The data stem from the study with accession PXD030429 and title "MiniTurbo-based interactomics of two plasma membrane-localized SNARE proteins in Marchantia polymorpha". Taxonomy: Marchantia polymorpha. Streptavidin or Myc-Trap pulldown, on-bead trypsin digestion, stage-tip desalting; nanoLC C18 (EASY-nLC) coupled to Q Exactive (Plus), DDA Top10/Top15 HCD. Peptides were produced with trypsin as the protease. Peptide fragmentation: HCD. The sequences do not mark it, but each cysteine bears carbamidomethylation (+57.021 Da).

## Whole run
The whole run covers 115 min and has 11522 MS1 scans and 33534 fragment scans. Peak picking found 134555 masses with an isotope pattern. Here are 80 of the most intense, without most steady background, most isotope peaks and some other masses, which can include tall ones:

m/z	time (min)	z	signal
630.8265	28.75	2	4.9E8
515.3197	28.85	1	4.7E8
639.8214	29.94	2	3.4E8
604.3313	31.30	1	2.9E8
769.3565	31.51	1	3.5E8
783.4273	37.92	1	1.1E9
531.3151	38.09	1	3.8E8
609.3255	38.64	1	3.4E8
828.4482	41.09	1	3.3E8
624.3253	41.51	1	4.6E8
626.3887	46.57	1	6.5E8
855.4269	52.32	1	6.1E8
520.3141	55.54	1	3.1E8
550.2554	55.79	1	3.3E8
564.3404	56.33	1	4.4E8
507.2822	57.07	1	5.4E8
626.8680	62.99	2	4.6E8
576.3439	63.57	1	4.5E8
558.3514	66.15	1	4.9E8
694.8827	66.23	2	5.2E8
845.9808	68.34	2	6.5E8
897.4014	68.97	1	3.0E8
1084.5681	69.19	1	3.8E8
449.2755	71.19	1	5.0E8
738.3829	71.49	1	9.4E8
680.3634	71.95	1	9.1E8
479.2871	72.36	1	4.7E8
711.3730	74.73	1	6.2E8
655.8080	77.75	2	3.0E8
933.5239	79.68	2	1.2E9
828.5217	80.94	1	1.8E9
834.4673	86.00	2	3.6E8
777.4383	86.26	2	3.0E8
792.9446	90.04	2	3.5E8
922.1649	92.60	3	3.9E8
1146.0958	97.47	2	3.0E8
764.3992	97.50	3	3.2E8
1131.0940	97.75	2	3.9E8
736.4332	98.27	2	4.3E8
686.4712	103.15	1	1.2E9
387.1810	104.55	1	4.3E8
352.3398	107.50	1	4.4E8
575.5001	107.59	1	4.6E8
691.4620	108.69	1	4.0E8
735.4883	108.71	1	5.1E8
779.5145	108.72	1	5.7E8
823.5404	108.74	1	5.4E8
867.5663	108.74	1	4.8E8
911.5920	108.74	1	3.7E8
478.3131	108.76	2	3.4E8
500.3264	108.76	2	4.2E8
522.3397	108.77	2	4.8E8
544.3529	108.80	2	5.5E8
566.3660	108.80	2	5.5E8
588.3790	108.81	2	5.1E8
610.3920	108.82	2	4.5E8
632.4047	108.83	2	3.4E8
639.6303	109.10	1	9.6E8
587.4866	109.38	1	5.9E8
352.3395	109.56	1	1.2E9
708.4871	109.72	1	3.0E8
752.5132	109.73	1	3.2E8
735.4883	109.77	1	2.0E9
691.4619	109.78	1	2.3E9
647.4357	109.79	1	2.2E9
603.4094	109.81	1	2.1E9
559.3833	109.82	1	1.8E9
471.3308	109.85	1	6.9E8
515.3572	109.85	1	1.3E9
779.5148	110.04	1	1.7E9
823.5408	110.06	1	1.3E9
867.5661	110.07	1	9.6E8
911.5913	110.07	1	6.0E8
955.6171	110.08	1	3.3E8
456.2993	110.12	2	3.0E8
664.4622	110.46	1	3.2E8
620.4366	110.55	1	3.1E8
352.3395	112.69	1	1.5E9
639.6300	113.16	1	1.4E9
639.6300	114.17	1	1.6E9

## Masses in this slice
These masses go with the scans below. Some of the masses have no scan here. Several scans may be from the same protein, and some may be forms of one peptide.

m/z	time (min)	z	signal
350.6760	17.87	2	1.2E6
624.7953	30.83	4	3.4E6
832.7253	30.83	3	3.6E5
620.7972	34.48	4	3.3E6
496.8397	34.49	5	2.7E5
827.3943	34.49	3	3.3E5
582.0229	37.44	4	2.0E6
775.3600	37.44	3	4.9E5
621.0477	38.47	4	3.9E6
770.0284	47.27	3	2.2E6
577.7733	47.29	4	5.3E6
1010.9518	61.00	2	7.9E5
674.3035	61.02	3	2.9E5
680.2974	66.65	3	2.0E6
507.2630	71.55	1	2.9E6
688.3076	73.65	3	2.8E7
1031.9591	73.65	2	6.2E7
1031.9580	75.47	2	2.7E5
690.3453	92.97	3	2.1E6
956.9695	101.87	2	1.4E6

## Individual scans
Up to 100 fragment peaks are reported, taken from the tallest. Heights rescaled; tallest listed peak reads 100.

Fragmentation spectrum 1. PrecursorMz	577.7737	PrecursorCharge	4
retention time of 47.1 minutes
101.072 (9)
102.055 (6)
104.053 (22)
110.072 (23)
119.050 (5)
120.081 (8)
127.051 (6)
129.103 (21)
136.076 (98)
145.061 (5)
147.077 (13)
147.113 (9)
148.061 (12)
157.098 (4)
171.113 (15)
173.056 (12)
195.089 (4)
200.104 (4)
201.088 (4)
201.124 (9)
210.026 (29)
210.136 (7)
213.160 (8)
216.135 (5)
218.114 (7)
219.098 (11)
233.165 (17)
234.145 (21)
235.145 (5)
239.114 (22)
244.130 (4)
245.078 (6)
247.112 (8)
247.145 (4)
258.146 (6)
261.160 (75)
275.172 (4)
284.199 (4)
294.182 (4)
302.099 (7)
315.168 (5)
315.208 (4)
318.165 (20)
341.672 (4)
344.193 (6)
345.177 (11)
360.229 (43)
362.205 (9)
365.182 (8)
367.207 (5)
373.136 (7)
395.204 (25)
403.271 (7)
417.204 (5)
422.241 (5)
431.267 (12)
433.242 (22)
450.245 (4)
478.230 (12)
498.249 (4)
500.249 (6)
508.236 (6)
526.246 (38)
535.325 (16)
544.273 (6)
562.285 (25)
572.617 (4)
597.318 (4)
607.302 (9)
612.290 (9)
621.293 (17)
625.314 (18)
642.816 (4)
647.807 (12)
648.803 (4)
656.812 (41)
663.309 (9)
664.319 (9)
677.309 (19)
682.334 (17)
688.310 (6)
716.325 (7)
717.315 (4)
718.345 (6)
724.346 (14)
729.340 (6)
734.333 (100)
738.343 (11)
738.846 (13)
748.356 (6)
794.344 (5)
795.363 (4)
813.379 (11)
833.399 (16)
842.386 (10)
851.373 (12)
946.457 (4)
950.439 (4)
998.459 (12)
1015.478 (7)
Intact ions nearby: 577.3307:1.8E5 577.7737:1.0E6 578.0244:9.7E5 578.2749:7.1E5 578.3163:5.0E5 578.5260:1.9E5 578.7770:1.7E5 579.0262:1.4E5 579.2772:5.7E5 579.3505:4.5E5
Putative peptide: HTGVMVGMGQKDAYVGDEAQSK [99%]
Ion assignments: y1 = 147.113, y2 = 234.145, y3 = 362.205, y4 = 433.242, y5 = 562.285, y6 = 677.309, y7 = 734.333, y8 = 833.399, y8(2+) = 417.204, y14(2+) = 748.356, y16(2+) = 842.386, y21(3+) = 724.346, b2 = 239.114, b4 = 395.204, b5 = 526.246, b6 = 625.314, b7 = 682.334, b7(2+) = 341.672, b8 = 813.379, b10 = 998.459, b12(2+) = 621.293, b13(2+) = 656.812, b14(2+) = 738.343, y1-H2O = 129.103, y2-H2O = 216.135, y3-H2O = 344.193, y3-NH3 = 345.177, y5-H2O = 544.273, y7-H2O = 716.325, b5-H2O = 508.236, b6-H2O = 607.302, b7-H2O = 664.319, b8-H2O = 795.363, b12-H2O(2+) = 612.290, b13-H2O(2+) = 647.807, b14-H2O(2+) = 729.340, a4 = 367.207, a5 = 498.249, a6 = 597.318, internal-GD-CO = 145.061, internal-GV = 157.098, internal-GD = 173.056, internal-AQ = 200.104, internal-EA = 201.088, internal-KD = 244.130, internal-DE = 245.078, internal-TGV = 258.146, internal-GDE = 302.099, internal-KDA = 315.168, internal-GDEA = 373.136, internal-KDAY = 478.230, imm(Q) = 101.072, imm(E) = 102.055, imm(M) = 104.053, imm(H) = 110.072, imm(Y) = 136.076, b14(2+) iso1 = 738.846

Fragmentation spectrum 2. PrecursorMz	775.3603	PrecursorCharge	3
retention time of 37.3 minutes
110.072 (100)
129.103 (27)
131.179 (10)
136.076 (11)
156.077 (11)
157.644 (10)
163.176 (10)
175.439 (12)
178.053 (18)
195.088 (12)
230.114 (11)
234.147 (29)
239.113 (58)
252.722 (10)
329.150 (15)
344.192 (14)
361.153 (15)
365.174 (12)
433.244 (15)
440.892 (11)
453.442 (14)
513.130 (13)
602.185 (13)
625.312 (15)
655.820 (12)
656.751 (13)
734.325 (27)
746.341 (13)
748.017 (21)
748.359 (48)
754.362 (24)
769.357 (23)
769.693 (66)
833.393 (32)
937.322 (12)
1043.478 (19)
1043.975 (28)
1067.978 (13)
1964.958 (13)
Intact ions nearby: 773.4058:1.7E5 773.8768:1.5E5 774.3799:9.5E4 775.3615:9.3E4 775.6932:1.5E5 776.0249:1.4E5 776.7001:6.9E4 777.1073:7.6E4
Compared with scan 1, the neutral mass is about 15.99 Da heavier. Recurring here: that scan's b2, b6, y2, y4, y7, y8 and y14(2+). Shifted by that mass, divided by the ion's charge: scan 1's b14(2+) to 746.341.
Putative peptide: HTGVMVGM(+15.99)GQKDAYVGDEAQSK [80%]; or HTGVM(+15.99)VGMGQKDAYVGDEAQSK [10%]
Ion assignments (top candidate): y2 = 234.147, y4 = 433.244, y7 = 734.325, y8 = 833.393, y12(2+) = 655.820, y14(2+) = 748.359, y20(2+) = 1043.478, b2 = 239.113, b6 = 625.312, b14(2+) = 746.341, y1-H2O = 129.103, y3-H2O = 344.192, precursor-H2O(3+) = 769.357, precursor-NH3(3+) = 769.693, internal-VGM(+15.99)G = 361.153, imm(H) = 110.072, imm(Y) = 136.076, y20(2+) iso1 = 1043.975

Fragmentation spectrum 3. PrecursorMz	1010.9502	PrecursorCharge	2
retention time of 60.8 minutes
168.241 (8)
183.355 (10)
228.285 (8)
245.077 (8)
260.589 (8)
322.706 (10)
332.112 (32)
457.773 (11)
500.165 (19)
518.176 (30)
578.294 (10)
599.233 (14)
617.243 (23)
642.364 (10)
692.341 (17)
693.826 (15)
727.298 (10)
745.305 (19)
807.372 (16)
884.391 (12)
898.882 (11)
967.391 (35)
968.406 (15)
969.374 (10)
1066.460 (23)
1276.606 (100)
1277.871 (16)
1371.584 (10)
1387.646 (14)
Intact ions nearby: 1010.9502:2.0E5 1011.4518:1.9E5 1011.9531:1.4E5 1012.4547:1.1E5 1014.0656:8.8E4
Putative peptide: ADSEDVQPLVCDNGSGMVK [90%]
Ion assignments: y6 = 578.294, y7 = 692.341, y8 = 807.372, y9 = 967.391, y10 = 1066.460, y12 = 1276.606, b5 = 518.176, b6 = 617.243, b7 = 745.305, y13-NH3 = 1387.646, y13-H2O(2+) = 693.826, b5-H2O = 500.165, b6-H2O = 599.233, b7-H2O = 727.298, internal-ED = 245.077, internal-DSE = 332.112

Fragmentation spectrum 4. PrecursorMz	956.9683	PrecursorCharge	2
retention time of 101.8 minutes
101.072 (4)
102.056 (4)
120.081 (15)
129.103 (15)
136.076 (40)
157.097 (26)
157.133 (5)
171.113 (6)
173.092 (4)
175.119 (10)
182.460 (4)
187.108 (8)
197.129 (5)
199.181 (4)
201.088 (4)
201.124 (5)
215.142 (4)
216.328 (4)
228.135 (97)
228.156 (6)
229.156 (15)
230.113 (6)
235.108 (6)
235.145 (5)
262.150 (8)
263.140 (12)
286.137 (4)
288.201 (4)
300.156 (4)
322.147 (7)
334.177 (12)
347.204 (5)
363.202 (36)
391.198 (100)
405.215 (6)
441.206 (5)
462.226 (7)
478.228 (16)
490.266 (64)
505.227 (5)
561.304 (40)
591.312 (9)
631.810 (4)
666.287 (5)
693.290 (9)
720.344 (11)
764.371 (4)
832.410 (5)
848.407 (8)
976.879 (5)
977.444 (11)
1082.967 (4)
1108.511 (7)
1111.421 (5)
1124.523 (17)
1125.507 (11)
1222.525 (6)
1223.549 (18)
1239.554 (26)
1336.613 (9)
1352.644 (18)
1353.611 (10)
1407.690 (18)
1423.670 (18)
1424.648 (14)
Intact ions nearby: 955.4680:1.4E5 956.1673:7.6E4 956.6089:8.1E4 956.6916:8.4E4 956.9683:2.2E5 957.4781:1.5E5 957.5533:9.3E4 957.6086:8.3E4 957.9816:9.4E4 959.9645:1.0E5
Putative peptide: (+43.01)-LAYVALDFEQELDTSR [90%]
Ion assignments: y1 = 175.119, y2 = 262.150, y3 = 363.202, y4 = 478.228, y5 = 591.312, y6 = 720.344, y7 = 848.407, y8 = 977.444, y9 = 1124.523, y10 = 1239.554, y11 = 1352.644, y12 = 1423.670, b1 = 157.097, b2 = 228.135, b3 = 391.198, b4 = 490.266, b5 = 561.304, y10-NH3 = 1222.525, a1 = 129.103, internal-VA = 171.113, internal-AY = 235.108, internal-YV-CO = 235.145, internal-YV = 263.140, internal-ALD = 300.156, internal-AYV = 334.177, internal-AYVA = 405.215, internal-LDFE = 505.227, imm(Q) = 101.072, imm(E) = 102.056, imm(F) = 120.081, imm(Y) = 136.076

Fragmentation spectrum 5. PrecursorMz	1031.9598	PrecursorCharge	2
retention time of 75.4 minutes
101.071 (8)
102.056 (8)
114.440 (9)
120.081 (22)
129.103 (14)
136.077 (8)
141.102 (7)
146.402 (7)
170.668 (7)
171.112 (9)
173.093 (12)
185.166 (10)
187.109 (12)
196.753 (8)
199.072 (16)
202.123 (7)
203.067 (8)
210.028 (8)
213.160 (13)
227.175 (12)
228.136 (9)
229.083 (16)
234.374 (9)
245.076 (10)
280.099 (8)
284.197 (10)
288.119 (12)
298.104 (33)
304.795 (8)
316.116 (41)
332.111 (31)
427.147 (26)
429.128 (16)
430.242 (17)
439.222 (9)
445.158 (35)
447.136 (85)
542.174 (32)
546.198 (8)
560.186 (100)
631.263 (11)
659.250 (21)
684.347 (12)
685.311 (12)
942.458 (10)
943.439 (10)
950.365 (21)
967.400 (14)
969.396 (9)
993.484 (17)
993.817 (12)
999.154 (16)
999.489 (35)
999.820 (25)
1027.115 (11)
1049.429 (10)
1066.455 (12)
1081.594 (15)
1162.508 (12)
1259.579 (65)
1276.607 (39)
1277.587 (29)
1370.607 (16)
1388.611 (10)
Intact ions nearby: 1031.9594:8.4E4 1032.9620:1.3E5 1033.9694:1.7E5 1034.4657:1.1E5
Against scan 3, this peptide measures about 42.02 Da heavier. Shared peaks include that scan's y9 and y12. Moved by the same mass: scan 3's b5 to 560.186, b6 to 659.250.
Putative peptide: (+42.01)-ADSEDVQPLVCDNGSGMVK [90%]
Ion assignments: y9 = 967.400, y12 = 1276.607, b2 = 229.083, b3 = 316.116, b4 = 445.158, b5 = 560.186, b6 = 659.250, y1-H2O = 129.103, y12-NH3 = 1259.579, b3-H2O = 298.104, b4-H2O = 427.147, b5-H2O = 542.174, a3 = 288.119, a6 = 631.263, internal-LV-CO = 185.166, internal-DS = 203.067, internal-LV = 213.160, internal-VQ = 228.136, internal-ED = 245.076, internal-DSE = 332.111, internal-DSED = 447.136, imm(Q) = 101.071, imm(E) = 102.056

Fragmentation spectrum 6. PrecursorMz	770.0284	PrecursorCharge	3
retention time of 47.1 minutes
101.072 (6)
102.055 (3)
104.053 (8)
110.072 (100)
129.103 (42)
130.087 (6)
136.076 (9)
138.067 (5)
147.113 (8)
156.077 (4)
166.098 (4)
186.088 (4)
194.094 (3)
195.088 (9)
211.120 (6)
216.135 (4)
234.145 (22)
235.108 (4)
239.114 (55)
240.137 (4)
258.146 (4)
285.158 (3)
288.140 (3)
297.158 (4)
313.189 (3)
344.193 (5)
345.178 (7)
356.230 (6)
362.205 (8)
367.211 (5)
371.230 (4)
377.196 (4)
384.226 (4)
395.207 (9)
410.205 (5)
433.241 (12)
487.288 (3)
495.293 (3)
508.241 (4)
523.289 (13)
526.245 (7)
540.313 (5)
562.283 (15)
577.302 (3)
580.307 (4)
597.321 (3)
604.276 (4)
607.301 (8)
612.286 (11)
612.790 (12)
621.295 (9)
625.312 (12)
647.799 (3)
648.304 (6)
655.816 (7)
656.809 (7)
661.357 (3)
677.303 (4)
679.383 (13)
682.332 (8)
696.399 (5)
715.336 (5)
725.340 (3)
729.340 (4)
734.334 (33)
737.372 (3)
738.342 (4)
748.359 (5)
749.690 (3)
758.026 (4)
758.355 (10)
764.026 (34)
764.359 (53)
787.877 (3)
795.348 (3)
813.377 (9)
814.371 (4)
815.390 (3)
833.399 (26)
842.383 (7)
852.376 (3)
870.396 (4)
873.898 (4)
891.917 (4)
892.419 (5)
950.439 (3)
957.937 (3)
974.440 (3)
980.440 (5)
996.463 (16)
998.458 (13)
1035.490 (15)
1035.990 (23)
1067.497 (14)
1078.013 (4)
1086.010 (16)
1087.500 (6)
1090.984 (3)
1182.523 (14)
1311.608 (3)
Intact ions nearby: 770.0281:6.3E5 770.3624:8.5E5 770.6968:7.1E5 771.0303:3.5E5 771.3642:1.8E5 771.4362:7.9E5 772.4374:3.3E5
The same neutral mass as scan 1, in a different charge state and at about the same time. Recurring here: that scan's y3, y4, y5, y6, y7, y8, y14(2+) and y16(2+).
Putative peptide: HTGVMVGMGQKDAYVGDEAQSK [99%]
Ion assignments: y1 = 147.113, y2 = 234.145, y3 = 362.205, y4 = 433.241, y5 = 562.283, y6 = 677.303, y7 = 734.334, y8 = 833.399, y9 = 996.463, y10 = 1067.497, y11 = 1182.523, y12(2+) = 655.816, y14(2+) = 748.359, y16(2+) = 842.383, y17(2+) = 891.917, y20(2+) = 1035.490, y21(2+) = 1086.010, b2 = 239.114, b4 = 395.207, b5 = 526.245, b6 = 625.312, b7 = 682.332, b8 = 813.377, b9 = 870.396, b10 = 998.458, b12(2+) = 621.295, b13(2+) = 656.809, b14(2+) = 738.342, b15(2+) = 787.877, b17(2+) = 873.898, y1-H2O = 129.103, y1-NH3 = 130.087, y2-H2O = 216.135, y3-H2O = 344.193, y3-NH3 = 345.178, y8-H2O = 815.390, b4-H2O = 377.196, b5-H2O = 508.241, b6-H2O = 607.301, b9-H2O = 852.376, b10-H2O = 980.440, b12-H2O(2+) = 612.286, b13-H2O(2+) = 647.799, b13-NH3(2+) = 648.304, b14-H2O(2+) = 729.340, a2 = 211.120, a4 = 367.211, a6 = 597.321, precursor-H2O(3+) = 764.026, precursor-NH3(3+) = 764.359, internal-GQ = 186.088, internal-AY = 235.108, internal-TGV = 258.146, internal-GVM = 288.140, imm(Q) = 101.072, imm(E) = 102.055, imm(M) = 104.053, imm(H) = 110.072, imm(Y) = 136.076, b12-H2O(2+) iso1 = 612.790, y17(2+) iso1 = 892.419, y20(2+) iso1 = 1035.990

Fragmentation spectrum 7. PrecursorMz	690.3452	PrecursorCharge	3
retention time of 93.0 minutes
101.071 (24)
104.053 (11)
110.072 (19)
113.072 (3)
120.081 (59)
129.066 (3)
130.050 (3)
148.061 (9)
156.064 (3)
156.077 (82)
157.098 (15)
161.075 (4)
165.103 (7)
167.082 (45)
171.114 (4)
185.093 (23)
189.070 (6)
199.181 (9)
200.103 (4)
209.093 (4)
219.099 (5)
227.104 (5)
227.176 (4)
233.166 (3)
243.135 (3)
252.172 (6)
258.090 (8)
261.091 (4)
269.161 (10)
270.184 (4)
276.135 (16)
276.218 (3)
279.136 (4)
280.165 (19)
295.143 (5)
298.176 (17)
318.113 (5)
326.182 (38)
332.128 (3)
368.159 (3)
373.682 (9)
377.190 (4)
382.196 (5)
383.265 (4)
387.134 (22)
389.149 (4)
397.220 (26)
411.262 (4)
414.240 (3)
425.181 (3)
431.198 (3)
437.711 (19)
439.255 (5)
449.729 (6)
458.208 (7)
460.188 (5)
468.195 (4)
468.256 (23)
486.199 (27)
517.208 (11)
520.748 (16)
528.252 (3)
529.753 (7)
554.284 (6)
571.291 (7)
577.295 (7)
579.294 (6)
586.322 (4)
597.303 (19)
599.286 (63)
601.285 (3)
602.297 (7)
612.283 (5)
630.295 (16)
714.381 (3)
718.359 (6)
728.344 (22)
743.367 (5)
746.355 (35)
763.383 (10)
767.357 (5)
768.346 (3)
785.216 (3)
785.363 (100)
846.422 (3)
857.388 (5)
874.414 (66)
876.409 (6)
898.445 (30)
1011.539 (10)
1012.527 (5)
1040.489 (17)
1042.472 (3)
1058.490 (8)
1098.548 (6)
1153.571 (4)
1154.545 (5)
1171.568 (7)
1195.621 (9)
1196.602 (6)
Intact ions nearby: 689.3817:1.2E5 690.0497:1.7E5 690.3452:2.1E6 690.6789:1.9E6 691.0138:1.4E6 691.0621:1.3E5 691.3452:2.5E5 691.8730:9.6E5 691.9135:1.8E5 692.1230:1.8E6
Putative peptide: CPEVLFQPSLIGMEAAGIH [99%]
Ion assignments: y1 = 156.077, y2 = 269.161, y3 = 326.182, y4 = 397.220, y5 = 468.256, y6 = 597.303, y7 = 728.344, y8 = 785.363, y9 = 898.445, y9(2+) = 449.729, y10 = 1011.539, y11 = 1098.548, y12 = 1195.621, b2 = 258.090, b3 = 387.134, b4 = 486.199, b5 = 599.286, b6 = 746.355, b7 = 874.414, b9 = 1058.490, b10 = 1171.568, y6-H2O = 579.294, y8-H2O = 767.357, b4-H2O = 468.195, b7-NH3 = 857.388, b9-H2O = 1040.489, b10-H2O = 1153.571, b10-NH3 = 1154.545, a4 = 458.208, a5 = 571.291, a6 = 718.359, a7 = 846.422, internal-AG = 129.066, internal-PS-CO = 157.098, internal-GM-CO = 161.075, internal-PS-H2O = 167.082, internal-IG = 171.114, internal-PS = 185.093, internal-GM = 189.070, internal-LI-CO = 199.181, internal-AAG = 200.103, internal-PE-H2O = 209.093, internal-PE = 227.104, internal-LI = 227.176, internal-ME = 261.091, internal-FQ = 276.135, internal-PSL-H2O = 280.165, internal-PSL = 298.176, internal-GME = 318.113, internal-MEA = 332.128, internal-GMEA = 389.149, internal-PSLI = 411.262, internal-IGME = 431.198, internal-PEVL = 439.255, internal-PEVLF = 586.322, internal-PEVLFQ = 714.381, imm(Q) = 101.071, imm(M) = 104.053, imm(H) = 110.072, imm(F) = 120.081

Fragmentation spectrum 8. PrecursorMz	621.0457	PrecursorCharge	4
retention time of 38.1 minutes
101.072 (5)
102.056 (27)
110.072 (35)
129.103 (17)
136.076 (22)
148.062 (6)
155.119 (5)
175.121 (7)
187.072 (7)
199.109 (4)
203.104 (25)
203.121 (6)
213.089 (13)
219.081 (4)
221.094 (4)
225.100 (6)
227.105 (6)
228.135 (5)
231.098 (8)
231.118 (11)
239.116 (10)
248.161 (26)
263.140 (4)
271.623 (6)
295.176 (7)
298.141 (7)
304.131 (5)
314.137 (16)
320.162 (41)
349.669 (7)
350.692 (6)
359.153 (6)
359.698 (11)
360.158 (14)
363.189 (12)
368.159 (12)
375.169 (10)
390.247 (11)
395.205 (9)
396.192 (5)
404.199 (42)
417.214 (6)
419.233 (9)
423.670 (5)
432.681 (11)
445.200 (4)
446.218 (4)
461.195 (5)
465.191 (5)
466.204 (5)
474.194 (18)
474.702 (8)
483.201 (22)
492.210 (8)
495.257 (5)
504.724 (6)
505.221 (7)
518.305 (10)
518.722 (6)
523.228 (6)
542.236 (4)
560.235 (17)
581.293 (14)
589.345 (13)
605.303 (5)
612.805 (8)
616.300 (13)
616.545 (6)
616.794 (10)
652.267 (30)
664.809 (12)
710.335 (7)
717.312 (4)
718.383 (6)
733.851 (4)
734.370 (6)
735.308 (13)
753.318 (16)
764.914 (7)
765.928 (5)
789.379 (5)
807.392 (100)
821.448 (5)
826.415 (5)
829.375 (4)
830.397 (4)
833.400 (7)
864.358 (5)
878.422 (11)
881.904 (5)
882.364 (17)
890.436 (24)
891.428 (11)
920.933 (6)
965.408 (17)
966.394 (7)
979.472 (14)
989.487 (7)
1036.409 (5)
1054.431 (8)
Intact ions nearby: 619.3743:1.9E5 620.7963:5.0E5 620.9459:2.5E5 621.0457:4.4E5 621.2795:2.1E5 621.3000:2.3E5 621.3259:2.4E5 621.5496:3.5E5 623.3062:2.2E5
Putative peptide: HTGVM(+15.99)VGMGQKDAYVGDEAQSKR via the M+1 peak [95%]
Ion assignments: y1 = 175.121, y3 = 390.247, y4 = 518.305, y5 = 589.345, y5(2+) = 295.176, y6 = 718.383, y6(2+) = 359.698, y7 = 833.400, y7(2+) = 417.214, y8 = 890.436, y9 = 989.487, y9(2+) = 495.257, y15(2+) = 826.415, b2 = 239.116, b4 = 395.205, b5 = 542.236, b5(2+) = 271.623, b7(2+) = 349.669, b8 = 829.375, b13(2+) = 664.809, b17(2+) = 881.904, y6-H2O(2+) = 350.692, y14-NH3(2+) = 789.379, precursor-H2O(4+) = 616.300, precursor-NH3(4+) = 616.545, internal-YVG = 320.162, imm(Q) = 101.072, imm(E) = 102.056, imm(H) = 110.072, imm(Y) = 136.076, precursor-NH3(4+) iso1 = 616.794

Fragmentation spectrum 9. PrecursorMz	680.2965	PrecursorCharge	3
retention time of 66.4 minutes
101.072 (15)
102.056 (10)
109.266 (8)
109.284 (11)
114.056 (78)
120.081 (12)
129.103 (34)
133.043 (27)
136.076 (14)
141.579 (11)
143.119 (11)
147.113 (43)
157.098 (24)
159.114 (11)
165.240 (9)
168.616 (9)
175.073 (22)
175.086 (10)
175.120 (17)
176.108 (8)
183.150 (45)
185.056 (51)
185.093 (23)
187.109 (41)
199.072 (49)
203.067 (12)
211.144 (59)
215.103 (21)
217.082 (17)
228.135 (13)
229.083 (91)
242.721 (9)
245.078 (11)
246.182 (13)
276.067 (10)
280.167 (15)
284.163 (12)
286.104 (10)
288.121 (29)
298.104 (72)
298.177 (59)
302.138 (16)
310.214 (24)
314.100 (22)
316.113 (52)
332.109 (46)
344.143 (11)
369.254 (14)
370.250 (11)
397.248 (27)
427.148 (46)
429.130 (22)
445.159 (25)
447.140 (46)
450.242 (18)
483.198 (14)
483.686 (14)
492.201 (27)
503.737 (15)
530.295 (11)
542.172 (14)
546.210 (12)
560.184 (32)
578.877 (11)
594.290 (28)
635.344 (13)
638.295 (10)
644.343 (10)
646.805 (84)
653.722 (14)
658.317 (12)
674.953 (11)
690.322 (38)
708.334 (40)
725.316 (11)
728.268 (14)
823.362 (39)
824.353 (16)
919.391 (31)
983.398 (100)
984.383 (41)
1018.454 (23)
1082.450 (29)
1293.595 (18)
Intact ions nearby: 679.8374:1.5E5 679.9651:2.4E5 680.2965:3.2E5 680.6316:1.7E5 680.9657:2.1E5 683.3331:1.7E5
Putative peptide: ADSEDVQ(+0.98)PLVCDNGSGM(+15.99)VK via the M+1 peak [85%]
Ion assignments: y1 = 147.113, y2 = 246.182, y4 = 450.242, y6 = 594.290, y7 = 708.334, y8 = 823.362, y9 = 983.398, y9(2+) = 492.201, y10 = 1082.450, y12(2+) = 646.805, y1-H2O = 129.103, y6-CH4SO = 530.295, y7-CH4SO = 644.343, y7-H2O = 690.322, y9-CH4SO = 919.391, y9-H2O(2+) = 483.198, y9-NH3(2+) = 483.686, y12-NH3(2+) = 638.295, b7-H2O = 728.268, internal-PLV = 310.214, internal-DSE-H2O = 314.100, internal-DSE = 332.109, internal-DSED = 447.140, imm(E) = 102.056, imm(C(cam)) = 133.043

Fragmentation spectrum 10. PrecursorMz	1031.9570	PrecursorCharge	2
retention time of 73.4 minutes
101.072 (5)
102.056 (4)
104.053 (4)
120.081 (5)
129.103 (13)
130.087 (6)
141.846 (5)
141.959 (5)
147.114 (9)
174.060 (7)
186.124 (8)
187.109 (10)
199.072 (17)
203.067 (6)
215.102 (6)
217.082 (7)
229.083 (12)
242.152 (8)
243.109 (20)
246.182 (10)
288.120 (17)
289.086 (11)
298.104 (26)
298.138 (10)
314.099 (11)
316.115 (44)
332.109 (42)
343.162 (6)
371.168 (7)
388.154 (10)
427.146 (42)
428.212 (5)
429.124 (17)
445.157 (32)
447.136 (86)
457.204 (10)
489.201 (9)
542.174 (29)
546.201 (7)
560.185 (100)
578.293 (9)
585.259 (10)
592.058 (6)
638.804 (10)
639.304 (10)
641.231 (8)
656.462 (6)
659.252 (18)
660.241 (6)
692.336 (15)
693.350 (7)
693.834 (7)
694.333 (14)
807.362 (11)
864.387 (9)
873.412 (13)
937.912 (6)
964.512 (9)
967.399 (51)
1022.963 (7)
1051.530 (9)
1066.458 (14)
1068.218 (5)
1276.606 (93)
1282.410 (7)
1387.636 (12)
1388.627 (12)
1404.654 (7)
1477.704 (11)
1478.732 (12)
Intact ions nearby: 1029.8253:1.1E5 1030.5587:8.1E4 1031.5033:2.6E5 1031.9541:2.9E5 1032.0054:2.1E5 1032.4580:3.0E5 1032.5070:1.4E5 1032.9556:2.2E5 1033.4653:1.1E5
The same precursor as scan 5, but 2 min earlier. Shared peaks include scan 5's b2, b3, b4, b5, b6, y9 and y12.
Putative peptide: (+42.01)-ADSEDVQPLVCDNGSGMVK [99%]
Ion assignments: y1 = 147.114, y2 = 246.182, y6 = 578.293, y7 = 692.336, y8 = 807.362, y9 = 967.399, y10 = 1066.458, y12 = 1276.606, y12(2+) = 638.804, y13 = 1404.654, b2 = 229.083, b3 = 316.115, b4 = 445.157, b5 = 560.185, b6 = 659.252, y1-H2O = 129.103, y1-NH3 = 130.087, y13-NH3 = 1387.636, y13-H2O(2+) = 693.834, y13-NH3(2+) = 694.333, b3-H2O = 298.104, b4-H2O = 427.146, b5-H2O = 542.174, b6-H2O = 641.231, a3 = 288.120, precursor-H2O(2+) = 1022.963, internal-DV-CO = 187.109, internal-SE-H2O = 199.072, internal-DS = 203.067, internal-DV = 215.102, internal-SE = 217.082, internal-DSE-H2O = 314.099, internal-DSE = 332.109, internal-DVQ = 343.162, internal-DSED = 447.136, imm(Q) = 101.072, imm(E) = 102.056, imm(M) = 104.053, y12(2+) iso1 = 639.304

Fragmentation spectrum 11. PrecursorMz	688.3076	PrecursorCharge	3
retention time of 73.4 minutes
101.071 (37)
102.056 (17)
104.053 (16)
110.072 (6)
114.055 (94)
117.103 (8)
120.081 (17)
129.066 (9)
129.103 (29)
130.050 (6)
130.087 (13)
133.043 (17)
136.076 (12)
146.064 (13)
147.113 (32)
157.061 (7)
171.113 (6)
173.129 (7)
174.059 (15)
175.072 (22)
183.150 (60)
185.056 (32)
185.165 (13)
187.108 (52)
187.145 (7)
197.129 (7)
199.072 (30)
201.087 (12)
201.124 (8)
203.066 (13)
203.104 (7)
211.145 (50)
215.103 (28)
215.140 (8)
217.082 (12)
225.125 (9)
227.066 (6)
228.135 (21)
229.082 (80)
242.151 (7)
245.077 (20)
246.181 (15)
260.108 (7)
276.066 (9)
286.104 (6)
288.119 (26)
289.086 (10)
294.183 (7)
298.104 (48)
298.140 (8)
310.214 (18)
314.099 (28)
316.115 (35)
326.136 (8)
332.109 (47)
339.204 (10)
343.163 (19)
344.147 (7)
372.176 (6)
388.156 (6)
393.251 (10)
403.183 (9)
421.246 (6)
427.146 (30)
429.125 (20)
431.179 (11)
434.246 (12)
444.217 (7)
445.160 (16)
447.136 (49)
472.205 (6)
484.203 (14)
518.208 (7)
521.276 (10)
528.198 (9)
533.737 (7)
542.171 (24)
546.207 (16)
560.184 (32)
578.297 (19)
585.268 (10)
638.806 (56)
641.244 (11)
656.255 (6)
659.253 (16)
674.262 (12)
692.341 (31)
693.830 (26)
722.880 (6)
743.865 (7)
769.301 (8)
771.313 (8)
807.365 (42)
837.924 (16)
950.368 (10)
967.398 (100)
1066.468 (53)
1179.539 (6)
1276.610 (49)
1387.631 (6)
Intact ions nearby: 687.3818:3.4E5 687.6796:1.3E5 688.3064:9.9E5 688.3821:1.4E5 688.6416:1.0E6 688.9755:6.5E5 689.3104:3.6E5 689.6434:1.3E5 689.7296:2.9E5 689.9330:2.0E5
Same neutral mass as scan 10, at another charge and at about the same time. Shared peaks include scan 10's y2, y6, y7, y8, y9, y10, y12 and y12(2+).
Putative peptide: (+42.01)-ADSEDVQPLVCDNGSGMVK [99%]
Ion assignments: y1 = 147.113, y2 = 246.181, y4 = 434.246, y5 = 521.276, y6 = 578.297, y7 = 692.341, y8 = 807.365, y9 = 967.398, y9(2+) = 484.203, y10 = 1066.468, y10(2+) = 533.737, y12 = 1276.610, y12(2+) = 638.806, b1 = 114.055, b2 = 229.082, b3 = 316.115, b4 = 445.160, b5 = 560.184, b6 = 659.253, y1-H2O = 129.103, y1-NH3 = 130.087, y9-NH3 = 950.368, y13-NH3 = 1387.631, y13-H2O(2+) = 693.830, b3-H2O = 298.104, b4-H2O = 427.146, b5-H2O = 542.171, b6-H2O = 641.244, b7-H2O = 769.301, a2 = 201.087, a3 = 288.119, internal-DS-CO = 175.072, internal-PL-CO = 183.150, internal-DS-H2O = 185.056, internal-DV-CO = 187.108, internal-SE-H2O = 199.072, internal-DS = 203.066, internal-PL = 211.145, internal-DV = 215.103, internal-SE = 217.082, internal-ED-H2O = 227.066, internal-VQ = 228.135, internal-ED = 245.077, internal-VC = 260.108, internal-CD = 276.066, internal-PLV = 310.214, internal-DSE-H2O = 314.099, internal-EDV-H2O = 326.136, internal-DSE = 332.109, internal-QPL = 339.204, internal-DVQ = 343.163, internal-EDV = 344.147, internal-SEDV = 431.179, internal-DSED = 447.136, internal-EDVQ = 472.205, internal-PLVCD = 585.268, imm(Q) = 101.071, imm(E) = 102.056, imm(M) = 104.053, imm(C(cam)) = 133.043

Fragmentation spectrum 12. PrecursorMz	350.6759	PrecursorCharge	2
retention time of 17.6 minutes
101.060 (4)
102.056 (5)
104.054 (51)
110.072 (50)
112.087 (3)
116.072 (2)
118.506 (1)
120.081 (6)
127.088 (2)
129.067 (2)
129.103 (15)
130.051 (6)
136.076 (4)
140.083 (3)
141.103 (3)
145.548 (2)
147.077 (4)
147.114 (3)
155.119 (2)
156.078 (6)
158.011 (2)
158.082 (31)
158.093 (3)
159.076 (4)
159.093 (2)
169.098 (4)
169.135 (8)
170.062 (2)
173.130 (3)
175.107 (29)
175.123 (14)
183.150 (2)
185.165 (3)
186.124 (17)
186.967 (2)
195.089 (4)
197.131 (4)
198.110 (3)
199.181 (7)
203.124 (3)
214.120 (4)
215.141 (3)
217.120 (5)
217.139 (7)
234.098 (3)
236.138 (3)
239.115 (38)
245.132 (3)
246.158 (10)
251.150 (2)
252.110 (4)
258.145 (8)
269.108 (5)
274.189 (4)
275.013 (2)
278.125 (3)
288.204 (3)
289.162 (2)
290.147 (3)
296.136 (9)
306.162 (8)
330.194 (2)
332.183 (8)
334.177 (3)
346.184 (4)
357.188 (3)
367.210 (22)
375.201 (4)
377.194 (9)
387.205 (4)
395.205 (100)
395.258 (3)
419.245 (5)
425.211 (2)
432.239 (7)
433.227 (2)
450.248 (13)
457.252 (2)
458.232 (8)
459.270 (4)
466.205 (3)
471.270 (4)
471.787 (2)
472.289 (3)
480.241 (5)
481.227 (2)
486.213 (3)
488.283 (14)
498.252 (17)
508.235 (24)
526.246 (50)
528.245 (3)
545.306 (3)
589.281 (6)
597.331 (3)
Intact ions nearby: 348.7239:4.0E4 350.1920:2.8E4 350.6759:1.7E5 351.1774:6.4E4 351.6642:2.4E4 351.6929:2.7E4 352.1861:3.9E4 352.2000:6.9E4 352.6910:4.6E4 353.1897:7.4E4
Compared with scan 6, the neutral mass is about 1607.73 Da lighter. The peaks in common include that scan's b2, b4 and b5.
Putative peptide: HTGVMVG [70%]
Ion assignments: y2 = 175.107, b2 = 239.115, b3 = 296.136, b4 = 395.205, b5 = 526.246, y4-H2O = 387.205, b3-H2O = 278.125, b4-H2O = 377.194, b5-H2O = 508.235, a4 = 367.210, a5 = 498.252, internal-TG = 159.076, internal-TGV = 258.145, imm(M) = 104.054, imm(H) = 110.072

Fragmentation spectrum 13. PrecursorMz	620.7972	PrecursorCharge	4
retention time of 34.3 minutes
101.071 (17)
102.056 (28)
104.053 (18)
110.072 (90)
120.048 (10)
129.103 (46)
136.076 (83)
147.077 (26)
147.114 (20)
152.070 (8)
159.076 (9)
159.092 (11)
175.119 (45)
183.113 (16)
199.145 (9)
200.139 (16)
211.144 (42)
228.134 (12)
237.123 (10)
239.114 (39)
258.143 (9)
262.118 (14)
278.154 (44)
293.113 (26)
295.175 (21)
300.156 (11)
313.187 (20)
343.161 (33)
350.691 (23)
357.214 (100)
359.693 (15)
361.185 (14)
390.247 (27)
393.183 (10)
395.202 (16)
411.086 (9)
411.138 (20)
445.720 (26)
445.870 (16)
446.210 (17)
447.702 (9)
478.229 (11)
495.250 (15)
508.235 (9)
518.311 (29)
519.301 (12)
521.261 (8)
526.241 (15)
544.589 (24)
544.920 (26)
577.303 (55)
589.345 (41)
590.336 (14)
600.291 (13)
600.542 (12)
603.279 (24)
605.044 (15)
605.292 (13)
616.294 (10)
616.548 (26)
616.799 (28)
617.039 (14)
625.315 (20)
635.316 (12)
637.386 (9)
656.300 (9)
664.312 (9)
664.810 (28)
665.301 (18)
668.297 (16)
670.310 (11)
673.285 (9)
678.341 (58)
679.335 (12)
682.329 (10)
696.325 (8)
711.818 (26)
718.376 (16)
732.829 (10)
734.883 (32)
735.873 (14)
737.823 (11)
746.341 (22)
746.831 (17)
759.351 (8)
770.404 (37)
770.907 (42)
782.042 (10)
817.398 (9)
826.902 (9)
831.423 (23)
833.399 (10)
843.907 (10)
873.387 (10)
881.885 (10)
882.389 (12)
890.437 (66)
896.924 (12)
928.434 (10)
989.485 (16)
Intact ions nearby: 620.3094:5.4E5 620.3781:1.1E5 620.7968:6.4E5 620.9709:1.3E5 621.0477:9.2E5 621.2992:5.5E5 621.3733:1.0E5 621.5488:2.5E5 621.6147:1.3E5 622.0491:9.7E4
Relative to scan 1, the neutral mass is about 172.09 Da heavier. Shared peaks include that scan's b2, b4, b5, b6 and b7. Shifted by that mass, divided by the ion's charge: scan 1's y16(2+) to 928.434 (y17(2+) here).
Putative peptide: HTGVMVGM(+15.99)GQKDAYVGDEAQSKR [99%]
Ion assignments: y1 = 175.119, y3 = 390.247, y4 = 518.311, y5 = 589.345, y5(2+) = 295.175, y6 = 718.376, y6(2+) = 359.693, y7 = 833.399, y8 = 890.437, y8(2+) = 445.720, y9 = 989.485, y9(2+) = 495.250, y16(3+) = 600.291, y17(2+) = 928.434, b2 = 239.114, b4 = 395.202, b5 = 526.241, b6 = 625.315, b7 = 682.329, b13(2+) = 664.810, b14(2+) = 746.341, b17(2+) = 881.885, y6-H2O(2+) = 350.691, y15-H2O(2+) = 817.398, b5-H2O = 508.235, b7-H2O = 664.312, b13-NH3(2+) = 656.300, b14-NH3(2+) = 737.823, b17-NH3(2+) = 873.387, precursor-H2O(4+) = 616.294, precursor-NH3(4+) = 616.548, internal-TGV = 258.143, internal-KDAY = 478.229, imm(Q) = 101.071, imm(E) = 102.056, imm(M) = 104.053, imm(H) = 110.072, imm(Y) = 136.076, precursor-NH3(4+) iso1 = 616.799, b17(2+) iso1 = 882.389

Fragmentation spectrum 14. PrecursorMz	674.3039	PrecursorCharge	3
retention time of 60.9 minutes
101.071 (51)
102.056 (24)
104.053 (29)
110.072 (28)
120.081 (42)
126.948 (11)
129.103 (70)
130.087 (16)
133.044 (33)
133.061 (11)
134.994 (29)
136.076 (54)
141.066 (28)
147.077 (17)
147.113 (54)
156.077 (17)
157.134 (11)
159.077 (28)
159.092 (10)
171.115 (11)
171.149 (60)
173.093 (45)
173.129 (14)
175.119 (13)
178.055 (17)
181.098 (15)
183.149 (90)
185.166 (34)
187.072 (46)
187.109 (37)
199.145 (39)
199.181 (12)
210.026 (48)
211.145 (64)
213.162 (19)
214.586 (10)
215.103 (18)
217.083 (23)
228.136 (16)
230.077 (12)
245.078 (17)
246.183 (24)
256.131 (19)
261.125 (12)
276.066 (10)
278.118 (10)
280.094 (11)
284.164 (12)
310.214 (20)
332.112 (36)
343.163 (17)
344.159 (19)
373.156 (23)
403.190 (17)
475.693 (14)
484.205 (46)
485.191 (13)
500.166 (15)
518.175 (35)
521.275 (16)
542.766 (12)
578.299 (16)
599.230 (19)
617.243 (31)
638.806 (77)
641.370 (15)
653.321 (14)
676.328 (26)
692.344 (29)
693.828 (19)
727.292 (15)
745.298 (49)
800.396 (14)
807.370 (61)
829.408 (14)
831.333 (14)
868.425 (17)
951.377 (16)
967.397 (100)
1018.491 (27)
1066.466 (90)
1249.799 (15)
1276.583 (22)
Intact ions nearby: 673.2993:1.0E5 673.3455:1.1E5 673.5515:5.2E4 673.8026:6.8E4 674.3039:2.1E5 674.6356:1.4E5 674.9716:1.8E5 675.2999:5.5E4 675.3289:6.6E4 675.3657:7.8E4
The same neutral mass as scan 3, in a different charge state and at about the same time. The peaks in common include scan 3's b5, b6, b7, y6, y7, y8, y9 and y10.
Putative peptide: ADSEDVQPLVCDNGSGMVK [99%]
Ion assignments: y1 = 147.113, y2 = 246.183, y5 = 521.275, y6 = 578.299, y7 = 692.344, y8 = 807.370, y9 = 967.397, y9(2+) = 484.205, y10 = 1066.466, y12(2+) = 638.806, b2 = 187.072, b5 = 518.175, b6 = 617.243, b7 = 745.298, y1-H2O = 129.103, y1-NH3 = 130.087, y9-NH3(2+) = 475.693, y13-H2O(2+) = 693.828, b5-H2O = 500.166, b6-H2O = 599.230, b7-H2O = 727.292, a2 = 159.077, internal-PLV = 310.214, internal-DSE = 332.112, internal-DVQ = 343.163, imm(Q) = 101.071, imm(E) = 102.056, imm(M) = 104.053, imm(C(cam)) = 133.044

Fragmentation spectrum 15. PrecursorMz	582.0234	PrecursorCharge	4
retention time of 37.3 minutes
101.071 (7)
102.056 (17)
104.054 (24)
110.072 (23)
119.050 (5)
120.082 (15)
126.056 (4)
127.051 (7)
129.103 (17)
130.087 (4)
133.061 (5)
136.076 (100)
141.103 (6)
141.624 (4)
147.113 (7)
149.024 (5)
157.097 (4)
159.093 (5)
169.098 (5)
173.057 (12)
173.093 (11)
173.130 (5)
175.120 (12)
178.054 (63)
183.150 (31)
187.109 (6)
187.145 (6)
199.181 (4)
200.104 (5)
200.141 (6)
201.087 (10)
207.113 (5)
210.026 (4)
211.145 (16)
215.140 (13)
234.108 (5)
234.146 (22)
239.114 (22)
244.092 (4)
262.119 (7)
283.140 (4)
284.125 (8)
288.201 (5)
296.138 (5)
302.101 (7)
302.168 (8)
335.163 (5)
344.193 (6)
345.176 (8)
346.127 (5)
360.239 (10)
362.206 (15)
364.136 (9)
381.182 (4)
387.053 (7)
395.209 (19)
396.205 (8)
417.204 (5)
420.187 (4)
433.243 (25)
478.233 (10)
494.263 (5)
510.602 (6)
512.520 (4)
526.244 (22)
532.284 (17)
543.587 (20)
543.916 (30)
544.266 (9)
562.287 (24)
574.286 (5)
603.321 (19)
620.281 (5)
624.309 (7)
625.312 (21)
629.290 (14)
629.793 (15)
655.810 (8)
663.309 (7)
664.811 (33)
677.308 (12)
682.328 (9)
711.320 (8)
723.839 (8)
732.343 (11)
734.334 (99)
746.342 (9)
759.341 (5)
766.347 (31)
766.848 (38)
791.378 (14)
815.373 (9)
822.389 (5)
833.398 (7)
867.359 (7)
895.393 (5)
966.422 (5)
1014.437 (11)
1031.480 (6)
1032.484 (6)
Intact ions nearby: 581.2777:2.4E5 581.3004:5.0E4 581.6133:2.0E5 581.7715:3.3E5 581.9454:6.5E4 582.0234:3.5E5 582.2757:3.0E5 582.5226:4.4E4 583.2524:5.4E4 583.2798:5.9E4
Putative peptide: HTGVMVGM(+15.99)GQKDAYVGDEAQSK via the M+1 peak [99%]
Ion assignments: y1 = 147.113, y2 = 234.146, y3 = 362.206, y4 = 433.243, y5 = 562.287, y6 = 677.308, y7 = 734.334, y8 = 833.398, y8(2+) = 417.204, y12(2+) = 655.810, b2 = 239.114, b3 = 296.138, b4 = 395.209, b5 = 526.244, b6 = 625.312, b7 = 682.328, b10 = 1014.437, b12(2+) = 629.290, b13(2+) = 664.811, b14(2+) = 746.342, y1-H2O = 129.103, y1-NH3 = 130.087, y3-H2O = 344.193, y3-NH3 = 345.176, y3-NH3(2+) = 173.093, y5-H2O = 544.266, y8-H2O = 815.373, y13-NH3(2+) = 711.320, b12-H2O(2+) = 620.281, internal-GV = 157.097, internal-GD = 173.057, internal-AQ = 200.104, internal-EA = 201.087, internal-GDE = 302.101, internal-KDAY = 478.233, imm(Q) = 101.071, imm(E) = 102.056, imm(M) = 104.054, imm(H) = 110.072, imm(Y) = 136.076, b12(2+) iso1 = 629.793

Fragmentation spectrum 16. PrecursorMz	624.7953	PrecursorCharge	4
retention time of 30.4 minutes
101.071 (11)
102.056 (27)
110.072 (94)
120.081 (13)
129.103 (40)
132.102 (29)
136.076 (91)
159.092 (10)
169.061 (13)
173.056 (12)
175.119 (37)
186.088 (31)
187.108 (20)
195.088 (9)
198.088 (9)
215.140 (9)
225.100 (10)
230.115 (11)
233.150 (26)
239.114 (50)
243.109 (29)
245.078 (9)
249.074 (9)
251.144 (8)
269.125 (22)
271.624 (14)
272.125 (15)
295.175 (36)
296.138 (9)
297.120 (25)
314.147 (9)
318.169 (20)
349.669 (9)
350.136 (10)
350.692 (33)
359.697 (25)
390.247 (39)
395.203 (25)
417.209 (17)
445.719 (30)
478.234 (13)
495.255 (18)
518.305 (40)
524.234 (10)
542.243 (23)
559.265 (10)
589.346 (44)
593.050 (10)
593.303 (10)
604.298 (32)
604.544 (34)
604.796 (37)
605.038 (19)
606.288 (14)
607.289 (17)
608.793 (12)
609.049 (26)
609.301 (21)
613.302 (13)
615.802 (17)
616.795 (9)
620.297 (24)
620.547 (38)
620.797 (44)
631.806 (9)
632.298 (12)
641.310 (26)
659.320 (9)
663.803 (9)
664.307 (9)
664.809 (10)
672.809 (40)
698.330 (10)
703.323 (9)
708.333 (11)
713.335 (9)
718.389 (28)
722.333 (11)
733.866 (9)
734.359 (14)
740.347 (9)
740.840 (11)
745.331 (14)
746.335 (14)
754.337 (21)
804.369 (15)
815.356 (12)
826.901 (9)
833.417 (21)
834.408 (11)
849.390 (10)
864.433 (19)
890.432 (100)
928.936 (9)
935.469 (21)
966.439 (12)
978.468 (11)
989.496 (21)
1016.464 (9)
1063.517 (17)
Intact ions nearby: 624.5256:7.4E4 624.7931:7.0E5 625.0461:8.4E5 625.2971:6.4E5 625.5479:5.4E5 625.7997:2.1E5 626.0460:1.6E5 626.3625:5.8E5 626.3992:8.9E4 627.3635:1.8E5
Against scan 13, this peptide measures about 15.99 Da heavier. Shared peaks include scan 13's y5(2+), y6, y6(2+), y7, y8, y8(2+), y9 and y9(2+). Shifted by that mass, divided by the ion's charge: that scan's b5 to 542.243, b6 to 641.310, b7 to 698.330, b13(2+) to 672.809, b14(2+) to 754.337.
Putative peptide: HTGVM(+15.99)VGM(+15.99)GQKDAYVGDEAQSKR [99%]
Ion assignments: y1 = 175.119, y3 = 390.247, y4 = 518.305, y5 = 589.346, y5(2+) = 295.175, y6 = 718.389, y6(2+) = 359.697, y7 = 833.417, y7(2+) = 417.209, y8 = 890.432, y8(2+) = 445.719, y9 = 989.496, y9(2+) = 495.255, y13(2+) = 733.866, y20(3+) = 734.359, b2 = 239.114, b3 = 296.138, b4 = 395.203, b5 = 542.243, b5(2+) = 271.624, b6 = 641.310, b7 = 698.330, b7(2+) = 349.669, b13(2+) = 672.809, b14(2+) = 754.337, y4-NH3(2+) = 251.144, y6-H2O(2+) = 350.692, b5-H2O = 524.234, b13-H2O(2+) = 663.803, b14-H2O(2+) = 745.331, precursor-CH4SO(4+) = 608.793, precursor-H2O(4+) = 620.297, precursor-NH3(4+) = 620.547, internal-GD = 173.056, internal-GQ = 186.088, internal-DE = 245.078, internal-VGD = 272.125, internal-DAY = 350.136, internal-KDAY = 478.234, imm(Q) = 101.071, imm(E) = 102.056, imm(H) = 110.072, imm(Y) = 136.076, precursor-CH4SO(4+) iso1 = 609.049, precursor-CH4SO(4+) iso2 = 609.301, precursor-NH3(4+) iso1 = 620.797, b13-H2O(2+) iso1 = 664.307, b13-H2O(2+) iso2 = 664.809

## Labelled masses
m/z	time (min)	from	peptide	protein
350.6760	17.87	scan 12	HTGVMVG (uncertain)	Actin (A0A176WPQ5), if the peptide is right
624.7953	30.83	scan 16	HTGVM(+15.99)VGM(+15.99)GQKDAYVGDEAQSKR	Actin (A0A176WPQ5)
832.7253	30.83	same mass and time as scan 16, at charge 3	HTGVM(+15.99)VGM(+15.99)GQKDAYVGDEAQSKR	Actin (A0A176WPQ5)
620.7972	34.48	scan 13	HTGVMVGM(+15.99)GQKDAYVGDEAQSKR	Actin (A0A176WPQ5)
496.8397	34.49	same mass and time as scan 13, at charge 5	HTGVMVGM(+15.99)GQKDAYVGDEAQSKR	Actin (A0A176WPQ5)
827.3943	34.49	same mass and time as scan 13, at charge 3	HTGVMVGM(+15.99)GQKDAYVGDEAQSKR	Actin (A0A176WPQ5)
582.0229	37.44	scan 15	HTGVMVGM(+15.99)GQKDAYVGDEAQSK via the M+1 peak	Actin (A0A176WPQ5)
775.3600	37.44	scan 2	HTGVMVGM(+15.99)GQKDAYVGDEAQSK (site uncertain)	Actin (A0A176WPQ5)
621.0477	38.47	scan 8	HTGVM(+15.99)VGMGQKDAYVGDEAQSKR via the M+1 peak	Actin (A0A176WPQ5)
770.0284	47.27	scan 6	HTGVMVGMGQKDAYVGDEAQSK	Actin (A0A176WPQ5)
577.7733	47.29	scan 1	HTGVMVGMGQKDAYVGDEAQSK	Actin (A0A176WPQ5)
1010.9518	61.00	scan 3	ADSEDVQPLVCDNGSGMVK	Actin (A0A176WPQ5)
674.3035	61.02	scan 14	ADSEDVQPLVCDNGSGMVK	Actin (A0A176WPQ5)
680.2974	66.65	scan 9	ADSEDVQ(+0.98)PLVCDNGSGM(+15.99)VK via the M+1 peak	Actin (A0A176WPQ5)
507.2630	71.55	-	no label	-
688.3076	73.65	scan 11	(+42.01)-ADSEDVQPLVCDNGSGMVK	Actin (A0A176WPQ5)
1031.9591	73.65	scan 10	(+42.01)-ADSEDVQPLVCDNGSGMVK	Actin (A0A176WPQ5)
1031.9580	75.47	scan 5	(+42.01)-ADSEDVQPLVCDNGSGMVK	Actin (A0A176WPQ5)
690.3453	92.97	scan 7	CPEVLFQPSLIGMEAAGIH	a variant or close relative of Actin (A0A176WPQ5)
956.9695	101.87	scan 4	(+43.01)-LAYVALDFEQELDTSR	a variant or close relative of Actin (A0A176WPQ5)

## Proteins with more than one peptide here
- Scans 1, 2, 3, 4, 5, 6, 7, 8, 9, 10, 11, 13, 14, 15 and 16: 5 peptides of Actin (AXG93_763s1210, A0A176WPQ5) or of its close relatives. Scan 12 may belong here too.